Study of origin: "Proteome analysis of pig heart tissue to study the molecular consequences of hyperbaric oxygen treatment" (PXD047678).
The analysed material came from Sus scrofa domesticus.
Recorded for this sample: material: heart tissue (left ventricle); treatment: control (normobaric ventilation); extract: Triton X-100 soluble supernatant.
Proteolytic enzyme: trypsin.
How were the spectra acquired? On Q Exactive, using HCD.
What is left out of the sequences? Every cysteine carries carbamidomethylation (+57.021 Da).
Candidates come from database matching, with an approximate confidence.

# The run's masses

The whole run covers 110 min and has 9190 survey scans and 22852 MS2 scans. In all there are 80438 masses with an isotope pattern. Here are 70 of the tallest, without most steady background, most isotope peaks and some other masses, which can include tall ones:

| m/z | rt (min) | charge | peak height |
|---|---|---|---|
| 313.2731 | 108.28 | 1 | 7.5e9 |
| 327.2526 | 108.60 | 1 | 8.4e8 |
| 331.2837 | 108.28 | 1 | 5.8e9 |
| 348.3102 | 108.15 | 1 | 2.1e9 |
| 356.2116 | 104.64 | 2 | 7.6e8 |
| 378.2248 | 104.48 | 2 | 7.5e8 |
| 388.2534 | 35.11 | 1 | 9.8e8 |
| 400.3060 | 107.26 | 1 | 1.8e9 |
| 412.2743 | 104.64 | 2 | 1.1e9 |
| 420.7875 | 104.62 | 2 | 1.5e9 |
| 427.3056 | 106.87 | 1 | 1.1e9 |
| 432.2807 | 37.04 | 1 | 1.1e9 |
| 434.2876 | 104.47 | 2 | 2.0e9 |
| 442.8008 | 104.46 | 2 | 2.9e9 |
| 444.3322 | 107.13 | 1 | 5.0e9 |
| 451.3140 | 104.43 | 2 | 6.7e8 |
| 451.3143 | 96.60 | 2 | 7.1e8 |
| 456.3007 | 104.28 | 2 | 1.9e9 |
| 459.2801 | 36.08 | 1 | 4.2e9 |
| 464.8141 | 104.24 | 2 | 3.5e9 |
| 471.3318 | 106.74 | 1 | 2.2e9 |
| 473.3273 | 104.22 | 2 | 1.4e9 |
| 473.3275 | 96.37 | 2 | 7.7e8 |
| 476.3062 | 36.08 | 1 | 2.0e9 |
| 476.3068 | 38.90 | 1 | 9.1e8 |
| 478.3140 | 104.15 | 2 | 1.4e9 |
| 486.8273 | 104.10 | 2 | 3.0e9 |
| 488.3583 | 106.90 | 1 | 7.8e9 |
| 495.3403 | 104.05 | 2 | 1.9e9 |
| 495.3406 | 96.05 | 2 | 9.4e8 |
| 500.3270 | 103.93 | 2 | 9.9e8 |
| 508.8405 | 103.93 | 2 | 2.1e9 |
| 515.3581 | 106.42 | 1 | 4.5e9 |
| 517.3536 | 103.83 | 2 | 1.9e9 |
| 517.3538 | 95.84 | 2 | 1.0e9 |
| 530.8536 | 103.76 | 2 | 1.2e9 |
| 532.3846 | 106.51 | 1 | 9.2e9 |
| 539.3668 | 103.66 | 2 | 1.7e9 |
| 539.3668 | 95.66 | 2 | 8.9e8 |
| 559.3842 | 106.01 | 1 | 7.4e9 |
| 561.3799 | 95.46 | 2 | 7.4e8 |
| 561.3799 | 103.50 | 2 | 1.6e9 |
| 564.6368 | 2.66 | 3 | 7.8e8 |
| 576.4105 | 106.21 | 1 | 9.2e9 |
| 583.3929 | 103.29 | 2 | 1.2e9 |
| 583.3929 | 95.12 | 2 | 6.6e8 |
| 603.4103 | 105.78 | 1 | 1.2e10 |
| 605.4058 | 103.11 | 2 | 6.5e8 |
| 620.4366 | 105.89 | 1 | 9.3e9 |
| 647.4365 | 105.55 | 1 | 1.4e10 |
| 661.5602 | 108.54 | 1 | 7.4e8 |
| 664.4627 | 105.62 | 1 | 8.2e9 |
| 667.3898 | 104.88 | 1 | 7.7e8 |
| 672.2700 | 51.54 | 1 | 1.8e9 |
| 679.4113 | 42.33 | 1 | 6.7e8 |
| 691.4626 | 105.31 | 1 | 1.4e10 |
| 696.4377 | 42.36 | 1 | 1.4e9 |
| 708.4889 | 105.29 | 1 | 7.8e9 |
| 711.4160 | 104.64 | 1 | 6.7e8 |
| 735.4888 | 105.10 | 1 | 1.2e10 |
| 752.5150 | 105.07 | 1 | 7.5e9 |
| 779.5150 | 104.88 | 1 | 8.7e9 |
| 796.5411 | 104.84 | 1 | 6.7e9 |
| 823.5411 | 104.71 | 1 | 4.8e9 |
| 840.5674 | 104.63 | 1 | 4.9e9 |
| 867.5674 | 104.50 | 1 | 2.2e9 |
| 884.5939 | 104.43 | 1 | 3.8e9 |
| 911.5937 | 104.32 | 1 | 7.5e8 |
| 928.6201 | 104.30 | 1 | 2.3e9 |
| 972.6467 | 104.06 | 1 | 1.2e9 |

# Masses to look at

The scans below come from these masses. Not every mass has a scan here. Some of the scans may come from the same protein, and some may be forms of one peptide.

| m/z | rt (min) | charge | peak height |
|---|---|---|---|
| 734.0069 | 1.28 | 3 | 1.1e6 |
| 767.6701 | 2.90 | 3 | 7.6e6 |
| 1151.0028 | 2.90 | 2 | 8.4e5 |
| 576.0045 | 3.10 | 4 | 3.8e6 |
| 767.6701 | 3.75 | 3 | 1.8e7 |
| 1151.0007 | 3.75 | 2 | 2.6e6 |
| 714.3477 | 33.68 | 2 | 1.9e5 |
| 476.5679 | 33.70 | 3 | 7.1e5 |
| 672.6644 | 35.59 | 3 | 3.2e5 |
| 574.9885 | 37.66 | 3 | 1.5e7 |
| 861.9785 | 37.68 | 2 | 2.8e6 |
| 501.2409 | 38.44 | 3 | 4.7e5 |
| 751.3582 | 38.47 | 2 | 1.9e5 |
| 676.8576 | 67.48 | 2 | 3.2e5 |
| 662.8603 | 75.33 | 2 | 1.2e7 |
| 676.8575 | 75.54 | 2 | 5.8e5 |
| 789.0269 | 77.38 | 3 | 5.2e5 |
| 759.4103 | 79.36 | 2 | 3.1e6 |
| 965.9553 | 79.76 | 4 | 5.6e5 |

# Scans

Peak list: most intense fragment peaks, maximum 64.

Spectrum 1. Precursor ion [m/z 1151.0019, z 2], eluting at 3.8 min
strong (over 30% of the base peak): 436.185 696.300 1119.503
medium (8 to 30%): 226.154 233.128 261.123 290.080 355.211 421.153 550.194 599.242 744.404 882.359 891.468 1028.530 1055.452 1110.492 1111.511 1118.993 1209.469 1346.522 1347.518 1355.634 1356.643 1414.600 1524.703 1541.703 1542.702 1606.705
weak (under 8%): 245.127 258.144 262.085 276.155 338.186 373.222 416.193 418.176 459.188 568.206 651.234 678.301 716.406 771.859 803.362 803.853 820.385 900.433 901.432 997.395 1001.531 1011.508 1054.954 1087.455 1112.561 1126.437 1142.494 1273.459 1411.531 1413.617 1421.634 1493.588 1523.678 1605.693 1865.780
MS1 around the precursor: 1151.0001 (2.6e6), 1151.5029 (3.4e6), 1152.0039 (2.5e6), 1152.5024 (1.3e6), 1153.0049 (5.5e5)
First choice: KPFGNSLFHM(ox)EDGEPYCEK
Conf.: confident
From: LIM domain binding 3 (A0A4X1VGV3)
Peak identities:
ion	m/z
y2	276.155
y3	436.185
y4	599.242
y5	696.300
y7	882.359
y8	997.395
y9	1126.437
y10	1273.459
b2	226.154
b3	373.222
b7	744.404
b8	891.468
b9	1028.530
b14	1605.693
b14^2+	803.362
b16	1865.780
y2-H2O	258.144
y3-H2O	418.176
y5-H2O	678.301
y10-CH4SO	1209.469
y11-CH4SO	1346.522
y12-CH4SO	1493.588
b3-H2O	355.211
b9-NH3	1011.508
b12-CH4SO	1355.634
b14-CH4SO	1541.703
a7	716.406
prec-CH4SO^2+	1118.993
prec-NH3^2+	1142.494
internal PY-CO	233.128
internal PF	245.127
internal PY	261.123
internal CE-CO	262.085
internal CE	290.080
internal PFGN	416.193
internal PYC	421.153
internal EPYC	550.194
y11-CH4SO M+1	1347.518
b12-CH4SO M+1	1356.643
b14-CH4SO M+1	1542.702

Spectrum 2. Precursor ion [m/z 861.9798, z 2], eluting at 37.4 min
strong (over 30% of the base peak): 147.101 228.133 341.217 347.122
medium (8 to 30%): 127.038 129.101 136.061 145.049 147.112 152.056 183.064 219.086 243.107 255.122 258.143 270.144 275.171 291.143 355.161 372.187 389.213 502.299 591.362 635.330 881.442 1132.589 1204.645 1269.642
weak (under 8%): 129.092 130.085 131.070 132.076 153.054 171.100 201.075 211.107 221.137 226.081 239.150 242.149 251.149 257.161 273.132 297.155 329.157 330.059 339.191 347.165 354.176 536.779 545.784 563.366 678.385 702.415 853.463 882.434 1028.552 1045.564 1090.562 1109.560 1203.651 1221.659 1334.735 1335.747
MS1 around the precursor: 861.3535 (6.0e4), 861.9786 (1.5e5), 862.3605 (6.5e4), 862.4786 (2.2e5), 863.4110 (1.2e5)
First choice: VQLLHSQNTSLINQK
Conf.: confident
From: Myosin-7 (MYH7, P79293)
Peak identities:
ion	m/z
y1	147.112
y2	275.171
y3	389.213
y4	502.299
y6	702.415
y9	1045.564
y10	1132.589
y11	1269.642
y11^2+	635.330
b2	228.133
b3	341.217
b5	591.362
b6	678.385
b11	1221.659
b12	1334.735
y1-H2O	129.101
y1-NH3	130.085
y2-H2O	257.161
y2-NH3	258.143
y3-NH3	372.187
b2-NH3	211.107
b10-H2O	1090.562
b10-H2O^2+	545.784
b11-H2O	1203.651
b11-NH3	1204.645
a5	563.366
prec-NH3^2+	853.463
internal QL	242.149
internal QN	243.107
internal LH	251.149
b12 M+1	1335.747

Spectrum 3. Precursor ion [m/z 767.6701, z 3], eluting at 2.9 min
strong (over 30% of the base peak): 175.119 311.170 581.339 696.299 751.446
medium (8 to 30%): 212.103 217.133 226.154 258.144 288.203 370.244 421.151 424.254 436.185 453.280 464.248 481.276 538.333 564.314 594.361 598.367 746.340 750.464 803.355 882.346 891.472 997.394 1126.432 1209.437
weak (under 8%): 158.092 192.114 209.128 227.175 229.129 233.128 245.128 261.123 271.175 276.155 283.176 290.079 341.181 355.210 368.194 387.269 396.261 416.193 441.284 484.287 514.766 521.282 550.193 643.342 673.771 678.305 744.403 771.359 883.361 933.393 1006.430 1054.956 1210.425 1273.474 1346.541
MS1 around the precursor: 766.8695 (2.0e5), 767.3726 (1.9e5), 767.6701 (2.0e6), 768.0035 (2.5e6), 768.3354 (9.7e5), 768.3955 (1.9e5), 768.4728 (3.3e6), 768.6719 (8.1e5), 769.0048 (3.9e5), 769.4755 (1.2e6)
Same neutral mass as scan 1, at another charge. The peaks in common include that scan's b8, b14^2+, y2, y3, y5, y8, y9 and y10.
First choice: KPFGNSLFHM(ox)EDGEPYCEK
Conf.: confident
From: LIM domain binding 3 (A0A4X1VGV3)
Peak identities:
ion	m/z
y2	276.155
y3	436.185
y5	696.299
y8	997.394
y9	1126.432
y10	1273.474
b2	226.154
b7	744.403
b8	891.472
b9^2+	514.766
b14^2+	803.355
y2-H2O	258.144
b2-NH3	209.128
b3-H2O	355.210
prec-CH4SO^3+	746.340
internal PFGN	416.193
internal PYC	421.151
internal EPYC	550.193

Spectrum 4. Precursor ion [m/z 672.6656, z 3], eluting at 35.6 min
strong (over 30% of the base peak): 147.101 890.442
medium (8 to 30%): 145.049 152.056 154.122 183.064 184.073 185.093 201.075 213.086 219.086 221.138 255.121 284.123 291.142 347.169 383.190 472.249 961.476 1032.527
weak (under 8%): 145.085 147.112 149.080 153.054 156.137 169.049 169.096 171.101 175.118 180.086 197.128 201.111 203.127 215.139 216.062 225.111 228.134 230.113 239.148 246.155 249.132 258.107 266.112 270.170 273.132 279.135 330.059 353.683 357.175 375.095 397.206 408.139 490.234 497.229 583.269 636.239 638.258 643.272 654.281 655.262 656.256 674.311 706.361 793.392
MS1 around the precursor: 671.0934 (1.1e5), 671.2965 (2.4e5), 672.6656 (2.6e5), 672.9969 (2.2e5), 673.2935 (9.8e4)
First choice: DPALDANSSLAAPSPHPEAR
Conf.: confident
From: LIM domain binding 3 (A0A4X1VGV3)
Peak identities:
ion	m/z
y1	175.118
y2	246.155
y4	472.249
y6	706.361
y6^2+	353.683
y7	793.392
y8	890.442
y9	961.476
b2	213.086
b3	284.123
b4	397.206
b6	583.269
b3-H2O	266.112
a2	185.093

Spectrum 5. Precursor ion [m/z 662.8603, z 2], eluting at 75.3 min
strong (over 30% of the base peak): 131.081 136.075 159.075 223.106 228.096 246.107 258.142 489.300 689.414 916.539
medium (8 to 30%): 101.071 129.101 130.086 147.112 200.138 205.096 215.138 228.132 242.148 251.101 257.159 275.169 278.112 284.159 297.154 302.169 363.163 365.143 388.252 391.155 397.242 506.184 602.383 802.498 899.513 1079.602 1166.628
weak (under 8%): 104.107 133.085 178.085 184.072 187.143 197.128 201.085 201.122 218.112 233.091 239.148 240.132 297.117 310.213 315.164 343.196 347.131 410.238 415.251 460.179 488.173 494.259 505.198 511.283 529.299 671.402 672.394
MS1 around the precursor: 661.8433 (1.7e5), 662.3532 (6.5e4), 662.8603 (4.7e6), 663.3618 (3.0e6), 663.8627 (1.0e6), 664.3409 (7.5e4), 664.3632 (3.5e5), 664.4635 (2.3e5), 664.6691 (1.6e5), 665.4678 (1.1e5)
First choice: SASYNLSLTLQK
Conf.: confident
From: LIM domain binding 3 (A0A4X1VGV3)
Peak identities:
ion	m/z
y1	147.112
y2	275.169
y3	388.252
y4	489.300
y5	602.383
y6	689.414
y7	802.498
y8	916.539
y9	1079.602
y10	1166.628
b2	159.075
b3	246.107
y1-H2O	129.101
y1-NH3	130.086
y2-H2O	257.159
y2-NH3	258.142
y6-H2O	671.402
y6-NH3	672.394
y8-NH3	899.513
b3-H2O	228.096
b4-H2O	391.155
b5-H2O	505.198
b5-NH3	506.184
a2	131.081
a3	218.112
internal LT-CO	187.143
internal LT-H2O	197.128
internal NL-CO	200.138
internal LS	201.122
internal LT	215.138
internal SY-CO	223.106
internal NL	228.132
internal SY-H2O	233.091
internal LQ	242.148
internal SY	251.101
internal YN	278.112
internal SLT-H2O	284.159
internal NLS-H2O	297.154
internal SLT	302.169
internal NLS	315.164
internal TLQ	343.196
internal SYN-H2O	347.131
internal SYN	365.143
internal LSLT	415.251
immonium Q	101.071
immonium Y	136.075

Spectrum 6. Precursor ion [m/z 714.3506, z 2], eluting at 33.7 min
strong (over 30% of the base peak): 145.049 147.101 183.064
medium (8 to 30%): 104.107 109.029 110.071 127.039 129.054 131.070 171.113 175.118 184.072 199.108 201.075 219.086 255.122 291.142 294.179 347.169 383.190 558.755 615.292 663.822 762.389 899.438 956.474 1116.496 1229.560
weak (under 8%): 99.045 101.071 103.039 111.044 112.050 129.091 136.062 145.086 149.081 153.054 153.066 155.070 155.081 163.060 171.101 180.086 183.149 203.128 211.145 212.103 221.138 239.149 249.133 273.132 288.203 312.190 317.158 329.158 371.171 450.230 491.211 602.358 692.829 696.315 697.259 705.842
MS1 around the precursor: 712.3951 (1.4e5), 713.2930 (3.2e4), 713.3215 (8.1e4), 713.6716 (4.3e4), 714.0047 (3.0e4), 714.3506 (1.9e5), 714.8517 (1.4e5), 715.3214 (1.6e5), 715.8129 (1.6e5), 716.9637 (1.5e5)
First choice: TPLCGHCNSIIR
Conf.: confident
From: LIM domain binding 3 (A0A4X1VGV3)
Peak identities:
ion	m/z
y1	175.118
y2	288.203
y5	602.358
y6	762.389
y7	899.438
y7^2+	450.230
y8	956.474
y9	1116.496
y9^2+	558.755
y10^2+	615.292
y11^2+	663.822
b2	199.108
b3	312.190
b3-H2O	294.179
a2	171.113
prec-NH3^2+	705.842
internal PLC	371.171
immonium H	110.071

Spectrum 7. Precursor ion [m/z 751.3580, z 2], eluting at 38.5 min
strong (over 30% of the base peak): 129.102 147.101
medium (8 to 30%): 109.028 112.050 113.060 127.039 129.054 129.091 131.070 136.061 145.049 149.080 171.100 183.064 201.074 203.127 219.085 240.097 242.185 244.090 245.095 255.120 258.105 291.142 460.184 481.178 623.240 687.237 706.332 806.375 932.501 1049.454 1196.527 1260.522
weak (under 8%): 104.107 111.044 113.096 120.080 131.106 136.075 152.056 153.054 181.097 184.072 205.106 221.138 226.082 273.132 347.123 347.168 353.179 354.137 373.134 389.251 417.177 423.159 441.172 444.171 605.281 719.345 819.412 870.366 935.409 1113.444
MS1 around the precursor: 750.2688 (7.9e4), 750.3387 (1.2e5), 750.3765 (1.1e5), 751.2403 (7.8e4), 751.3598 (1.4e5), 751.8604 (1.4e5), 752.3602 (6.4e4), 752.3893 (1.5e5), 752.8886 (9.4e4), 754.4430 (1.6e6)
First choice: LKFNESFAEM(ox)NR
Conf.: probable
From: Cytochrome c oxidase subunit 4 (COX4I1, A0A5G2QPD2)
Peak identities:
ion	m/z
y7	870.366
y9	1113.444
y10	1260.522
b2	242.185
b3	389.251
y7-CH4SO	806.375
y8-CH4SO	935.409
y9-CH4SO	1049.454
b10-NH3	1196.527
immonium F	120.080

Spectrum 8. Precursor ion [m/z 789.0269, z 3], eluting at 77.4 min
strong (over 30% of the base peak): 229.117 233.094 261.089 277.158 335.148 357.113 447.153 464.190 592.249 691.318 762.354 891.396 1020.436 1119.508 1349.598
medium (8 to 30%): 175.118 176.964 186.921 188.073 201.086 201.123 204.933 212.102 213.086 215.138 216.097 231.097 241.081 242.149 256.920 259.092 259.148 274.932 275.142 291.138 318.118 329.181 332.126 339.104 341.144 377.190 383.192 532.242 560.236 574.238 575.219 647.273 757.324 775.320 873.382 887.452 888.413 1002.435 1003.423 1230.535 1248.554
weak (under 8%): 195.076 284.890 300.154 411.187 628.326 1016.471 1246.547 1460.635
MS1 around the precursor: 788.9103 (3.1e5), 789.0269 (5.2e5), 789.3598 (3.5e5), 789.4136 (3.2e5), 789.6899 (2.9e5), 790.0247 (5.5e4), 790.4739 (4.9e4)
First choice: MEADLSQLQTEVEEAVQECR
Conf.: confident
From: Myosin-7 (MYH7, P79293)
Peak identities:
ion	m/z
y1	175.118
y2	335.148
y3	464.190
y4	592.249
y5	691.318
y6	762.354
y7	891.396
y8	1020.436
y9	1119.508
y10	1248.554
y11	1349.598
b2	261.089
b3	332.126
b4	447.153
b5	560.236
b6	647.273
b7	775.320
b8	888.413
b9	1016.471
b11	1246.547
y2-NH3	318.118
y4-H2O	574.238
y4-NH3	575.219
y7-H2O	873.382
y8-H2O	1002.435
y10-H2O	1230.535
y12-NH3	1460.635
a2	233.094
a5	532.242
internal EA	201.086
internal LS	201.123
internal TE-H2O	213.086
internal SQ	216.097
internal DL	229.117
internal TE	231.097
internal EE-H2O	241.081
internal QL	242.149
internal EE	259.092
internal ADL	300.154
internal LSQ	329.181

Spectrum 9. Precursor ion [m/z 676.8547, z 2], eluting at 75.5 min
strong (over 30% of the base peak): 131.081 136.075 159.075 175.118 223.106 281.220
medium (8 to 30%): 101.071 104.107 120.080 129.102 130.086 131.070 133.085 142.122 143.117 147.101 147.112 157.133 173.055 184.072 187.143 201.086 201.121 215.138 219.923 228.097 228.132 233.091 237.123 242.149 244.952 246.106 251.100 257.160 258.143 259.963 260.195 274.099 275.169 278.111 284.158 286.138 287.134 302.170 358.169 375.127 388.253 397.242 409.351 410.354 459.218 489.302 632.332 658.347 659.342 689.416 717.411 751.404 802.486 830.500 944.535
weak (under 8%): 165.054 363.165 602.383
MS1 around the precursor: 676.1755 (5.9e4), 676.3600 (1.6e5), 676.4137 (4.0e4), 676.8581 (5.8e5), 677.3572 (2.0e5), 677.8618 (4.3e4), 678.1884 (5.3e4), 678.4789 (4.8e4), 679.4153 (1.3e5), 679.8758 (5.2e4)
Against scan 5, this peptide measures about 27.99 Da heavier. Recurring here: that scan's b2, b3, y1, y2, y3, y4 and y5. Moved by the same mass: that scan's y6 to 717.411, y7 to 830.500, y8 to 944.535.
First choice: SASYNLS(fo)LTLQK
Conf.: probable
From: LIM domain binding 3 (A0A4X1VGV3)
Peak identities:
ion	m/z
y1	147.112
y2	275.169
y3	388.253
y4	489.302
y5	602.383
y6	717.411
y7	830.500
y8	944.535
b2	159.075
b3	246.106
y1-H2O	129.102
y1-NH3	130.086
y2-H2O	257.160
y2-NH3	258.143
b3-H2O	228.097
a2	131.081
internal LT-CO	187.143
internal LT	215.138
internal SY-CO	223.106
internal NL	228.132
internal SY-H2O	233.091
internal LQ	242.149
internal SY	251.100
internal YN	278.111
immonium Q	101.071
immonium Y	136.075

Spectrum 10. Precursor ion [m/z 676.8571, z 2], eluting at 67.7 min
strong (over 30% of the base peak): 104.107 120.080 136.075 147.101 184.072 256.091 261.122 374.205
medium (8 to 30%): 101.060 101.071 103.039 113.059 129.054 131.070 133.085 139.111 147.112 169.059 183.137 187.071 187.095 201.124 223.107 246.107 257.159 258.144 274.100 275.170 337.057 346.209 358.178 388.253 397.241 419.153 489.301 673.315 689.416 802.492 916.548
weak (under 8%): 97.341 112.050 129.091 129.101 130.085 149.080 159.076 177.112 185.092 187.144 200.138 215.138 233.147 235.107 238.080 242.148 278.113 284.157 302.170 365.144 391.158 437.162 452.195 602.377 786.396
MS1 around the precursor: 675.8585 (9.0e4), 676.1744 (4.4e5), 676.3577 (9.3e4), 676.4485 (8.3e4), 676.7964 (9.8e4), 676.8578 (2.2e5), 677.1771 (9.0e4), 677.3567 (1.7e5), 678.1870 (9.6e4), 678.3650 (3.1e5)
First choice: (fo)-SASYNLSLTLQK
Conf.: possible
Other contenders: S(fo)ASYNLSLTLQK (possible)
Localization is not certain.
From: LIM domain binding 3 (A0A4X1VGV3)
Peak identities for the first candidate:
ion	m/z
y1	147.112
y2	275.170
y3	388.253
y4	489.301
y5	602.377
y6	689.416
y7	802.492
y8	916.548
b2	187.071
b3	274.100
b4	437.162
y1-H2O	129.101
y1-NH3	130.085
y2-H2O	257.159
y2-NH3	258.144
b2-H2O	169.059
b3-H2O	256.091
b4-H2O	419.153
a2	159.076
a3	246.107
internal SLT-H2O	284.157
internal SLT	302.170
internal SYN	365.144
immonium Q	101.071
immonium Y	136.075

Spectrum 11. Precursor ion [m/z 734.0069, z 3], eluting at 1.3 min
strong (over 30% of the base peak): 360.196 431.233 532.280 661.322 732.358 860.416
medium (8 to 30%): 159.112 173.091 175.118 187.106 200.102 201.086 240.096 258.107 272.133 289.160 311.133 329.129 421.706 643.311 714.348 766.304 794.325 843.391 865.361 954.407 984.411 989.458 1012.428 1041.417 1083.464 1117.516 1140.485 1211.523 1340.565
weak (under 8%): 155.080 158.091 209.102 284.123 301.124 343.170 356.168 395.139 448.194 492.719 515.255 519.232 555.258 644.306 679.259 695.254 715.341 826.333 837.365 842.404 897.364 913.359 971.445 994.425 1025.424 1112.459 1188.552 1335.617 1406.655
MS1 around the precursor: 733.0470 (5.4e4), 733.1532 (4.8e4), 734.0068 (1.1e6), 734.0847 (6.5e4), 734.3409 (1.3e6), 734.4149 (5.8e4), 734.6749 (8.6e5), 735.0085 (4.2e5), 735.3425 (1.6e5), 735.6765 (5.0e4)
First choice: no peptide assigned

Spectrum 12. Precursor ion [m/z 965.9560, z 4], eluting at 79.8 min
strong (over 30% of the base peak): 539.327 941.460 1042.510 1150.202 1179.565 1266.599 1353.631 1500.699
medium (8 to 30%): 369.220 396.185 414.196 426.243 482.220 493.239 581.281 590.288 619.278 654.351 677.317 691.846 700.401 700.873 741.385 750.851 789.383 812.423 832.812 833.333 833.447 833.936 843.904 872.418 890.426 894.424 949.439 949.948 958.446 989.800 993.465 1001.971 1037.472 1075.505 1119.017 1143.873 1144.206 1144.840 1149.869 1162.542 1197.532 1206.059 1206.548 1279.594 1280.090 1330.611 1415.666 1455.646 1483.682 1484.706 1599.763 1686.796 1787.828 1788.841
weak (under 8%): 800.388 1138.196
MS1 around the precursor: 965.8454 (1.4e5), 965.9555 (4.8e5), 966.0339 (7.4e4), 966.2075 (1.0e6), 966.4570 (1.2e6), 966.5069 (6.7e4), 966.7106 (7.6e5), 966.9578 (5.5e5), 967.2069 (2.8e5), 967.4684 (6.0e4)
First choice: ASPGTPGTPEHGLTFSSSFSQTSVFSSHTEASDLGPPR
Conf.: confident
From: LIM domain binding 3 (A0A4X1VGV3)
Peak identities:
ion	m/z
y3	369.220
y4	426.243
y5	539.327
y6	654.351
y7	741.385
y8	812.423
y9	941.460
y10	1042.510
y11	1179.565
y11^2+	590.288
y12	1266.599
y13	1353.631
y13^2+	677.317
y14	1500.699
y14^2+	750.851
y15	1599.763
y15^2+	800.388
y16	1686.796
y16^2+	843.904
y17	1787.828
y17^2+	894.424
y18^2+	958.446
y19^2+	1001.971
y20^2+	1075.505
y21^2+	1119.017
y22^2+	1162.542
y23^2+	1206.059
y24^2+	1279.594
y28^2+	1483.682
y33^3+	1149.869
b5	414.196
b21^2+	1037.472
y11-H2O^2+	581.281
y18-H2O^2+	949.439
y18-NH3^2+	949.948
y19-NH3^2+	993.465
y23-NH3^2+	1197.532
b5-H2O	396.185
b6-H2O	493.239
internal PGTPE	482.220
internal PGTPEH	619.278
y33^3+ M+1	1150.202
y24^2+ M+1	1280.090
y17 M+1	1788.841

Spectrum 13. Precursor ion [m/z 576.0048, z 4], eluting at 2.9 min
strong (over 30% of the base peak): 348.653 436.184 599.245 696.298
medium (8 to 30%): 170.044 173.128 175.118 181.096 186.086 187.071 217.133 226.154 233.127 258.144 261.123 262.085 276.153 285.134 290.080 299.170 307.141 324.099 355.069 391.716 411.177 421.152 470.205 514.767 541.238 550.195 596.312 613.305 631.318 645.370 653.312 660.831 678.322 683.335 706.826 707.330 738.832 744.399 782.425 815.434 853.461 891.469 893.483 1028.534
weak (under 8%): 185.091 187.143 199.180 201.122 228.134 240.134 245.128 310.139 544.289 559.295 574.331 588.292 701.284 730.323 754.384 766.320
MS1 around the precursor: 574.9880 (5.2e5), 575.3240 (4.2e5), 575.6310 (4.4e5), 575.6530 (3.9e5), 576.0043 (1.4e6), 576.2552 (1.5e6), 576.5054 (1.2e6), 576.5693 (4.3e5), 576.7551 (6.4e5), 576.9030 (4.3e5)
The same neutral mass as scan 1, in a different charge state. The peaks in common include scan 1's b2, b7, b8, b9, y2, y3, y4 and y5.
First choice: KPFGNSLFHM(ox)EDGEPYCEK
Conf.: confident
From: LIM domain binding 3 (A0A4X1VGV3)
Peak identities:
ion	m/z
y2	276.153
y3	436.184
y4	599.245
y5	696.298
y5^2+	348.653
b2	226.154
b5	544.289
b6	631.318
b7	744.399
b8	891.469
b9	1028.534
b9^2+	514.767
b10^2+	588.292
b13^2+	738.832
y2-H2O	258.144
b6-H2O	613.305
b13-NH3^2+	730.323
internal SL-CO	173.128
internal GE	187.071
internal SL	201.122
internal PF-CO	217.133
internal PY-CO	233.127
internal PF	245.128
internal PY	261.123
internal CE-CO	262.085
internal FH	285.134
internal CE	290.080
internal YC	324.099
internal PYC	421.152
internal EPYC	550.195

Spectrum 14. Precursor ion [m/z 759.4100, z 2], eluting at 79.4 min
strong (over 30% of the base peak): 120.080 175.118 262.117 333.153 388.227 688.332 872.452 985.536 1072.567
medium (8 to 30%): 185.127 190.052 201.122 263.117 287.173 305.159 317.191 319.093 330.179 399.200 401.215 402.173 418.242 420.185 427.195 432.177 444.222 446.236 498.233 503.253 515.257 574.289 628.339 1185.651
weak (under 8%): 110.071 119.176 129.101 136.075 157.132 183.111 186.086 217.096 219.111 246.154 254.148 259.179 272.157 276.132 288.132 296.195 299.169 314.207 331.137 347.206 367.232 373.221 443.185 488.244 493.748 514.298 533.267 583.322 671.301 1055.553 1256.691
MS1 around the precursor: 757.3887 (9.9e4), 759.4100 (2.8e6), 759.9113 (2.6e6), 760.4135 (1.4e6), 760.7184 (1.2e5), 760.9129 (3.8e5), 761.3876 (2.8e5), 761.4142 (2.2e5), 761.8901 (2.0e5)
First choice: GGFALSLLANADAAAR
Conf.: confident
From: Junctophilin (A0A8D1KF37)
Peak identities:
ion	m/z
y1	175.118
y2	246.154
y3	317.191
y4	388.227
y5	503.253
y6	574.289
y7	688.332
y9	872.452
y10	985.536
y11	1072.567
y12	1185.651
y13	1256.691
b3	262.117
b4	333.153
b5	446.236
b6	533.267
y7-NH3	671.301
b6-H2O	515.257
b7-H2O	628.339
a4	305.159
a5	418.242
internal AL-CO	157.132
internal LS-H2O	183.111
internal AL	185.127
internal AN	186.086
internal LS	201.122
internal FA	219.111
internal ALS-H2O	254.148
internal ALS	272.157
internal GFA	276.132
internal LSL-H2O	296.195
internal LAN	299.169
internal LSL	314.207
immonium F	120.080

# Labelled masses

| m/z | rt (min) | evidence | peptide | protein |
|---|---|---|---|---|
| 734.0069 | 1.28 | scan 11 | unknown | - |
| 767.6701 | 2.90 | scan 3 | KPFGNSLFHM(ox)EDGEPYCEK | LIM domain binding 3 (A0A4X1VGV3) |
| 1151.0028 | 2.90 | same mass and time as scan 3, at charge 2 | KPFGNSLFHM(ox)EDGEPYCEK | LIM domain binding 3 (A0A4X1VGV3) |
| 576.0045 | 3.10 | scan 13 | KPFGNSLFHM(ox)EDGEPYCEK | LIM domain binding 3 (A0A4X1VGV3) |
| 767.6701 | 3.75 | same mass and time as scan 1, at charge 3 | KPFGNSLFHM(ox)EDGEPYCEK | LIM domain binding 3 (A0A4X1VGV3) |
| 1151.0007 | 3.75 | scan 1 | KPFGNSLFHM(ox)EDGEPYCEK | LIM domain binding 3 (A0A4X1VGV3) |
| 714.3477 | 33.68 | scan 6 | TPLCGHCNSIIR | LIM domain binding 3 (A0A4X1VGV3) |
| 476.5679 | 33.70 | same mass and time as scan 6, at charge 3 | TPLCGHCNSIIR | LIM domain binding 3 (A0A4X1VGV3) |
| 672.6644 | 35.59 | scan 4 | DPALDANSSLAAPSPHPEAR | LIM domain binding 3 (A0A4X1VGV3) |
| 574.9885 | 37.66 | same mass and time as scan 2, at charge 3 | VQLLHSQNTSLINQK | MYH7 |
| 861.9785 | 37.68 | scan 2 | VQLLHSQNTSLINQK | MYH7 |
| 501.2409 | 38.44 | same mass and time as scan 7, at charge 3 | LKFNESFAEM(ox)NR | COX4I1 |
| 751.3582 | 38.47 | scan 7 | LKFNESFAEM(ox)NR | COX4I1 |
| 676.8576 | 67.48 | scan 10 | (fo)-SASYNLSLTLQK (site uncertain) | LIM domain binding 3 (A0A4X1VGV3) |
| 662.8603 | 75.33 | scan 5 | SASYNLSLTLQK | LIM domain binding 3 (A0A4X1VGV3) |
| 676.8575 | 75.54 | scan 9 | SASYNLS(fo)LTLQK | LIM domain binding 3 (A0A4X1VGV3) |
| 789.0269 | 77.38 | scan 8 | MEADLSQLQTEVEEAVQECR | MYH7 |
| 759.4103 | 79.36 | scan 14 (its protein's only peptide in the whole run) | GGFALSLLANADAAAR | Junctophilin (A0A8D1KF37) (rests on one peptide) |
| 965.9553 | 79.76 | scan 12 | ASPGTPGTPEHGLTFSSSFSQTSVFSSHTEASDLGPPR | LIM domain binding 3 (A0A4X1VGV3) |

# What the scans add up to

- Scans 1, 3, 4, 5, 6, 9, 10, 12 and 13: 5 peptides of LIM domain binding 3 (A0A4X1VGV3). These scans cover residues 71-82, 108-165, 534-545 and 627-645 of its 713 residues.
- Scans 2 and 8: 2 peptides of Myosin-7 (MYH7, P79293). These scans cover residues 1713-1727 and 1730-1749 of its 1935 residues.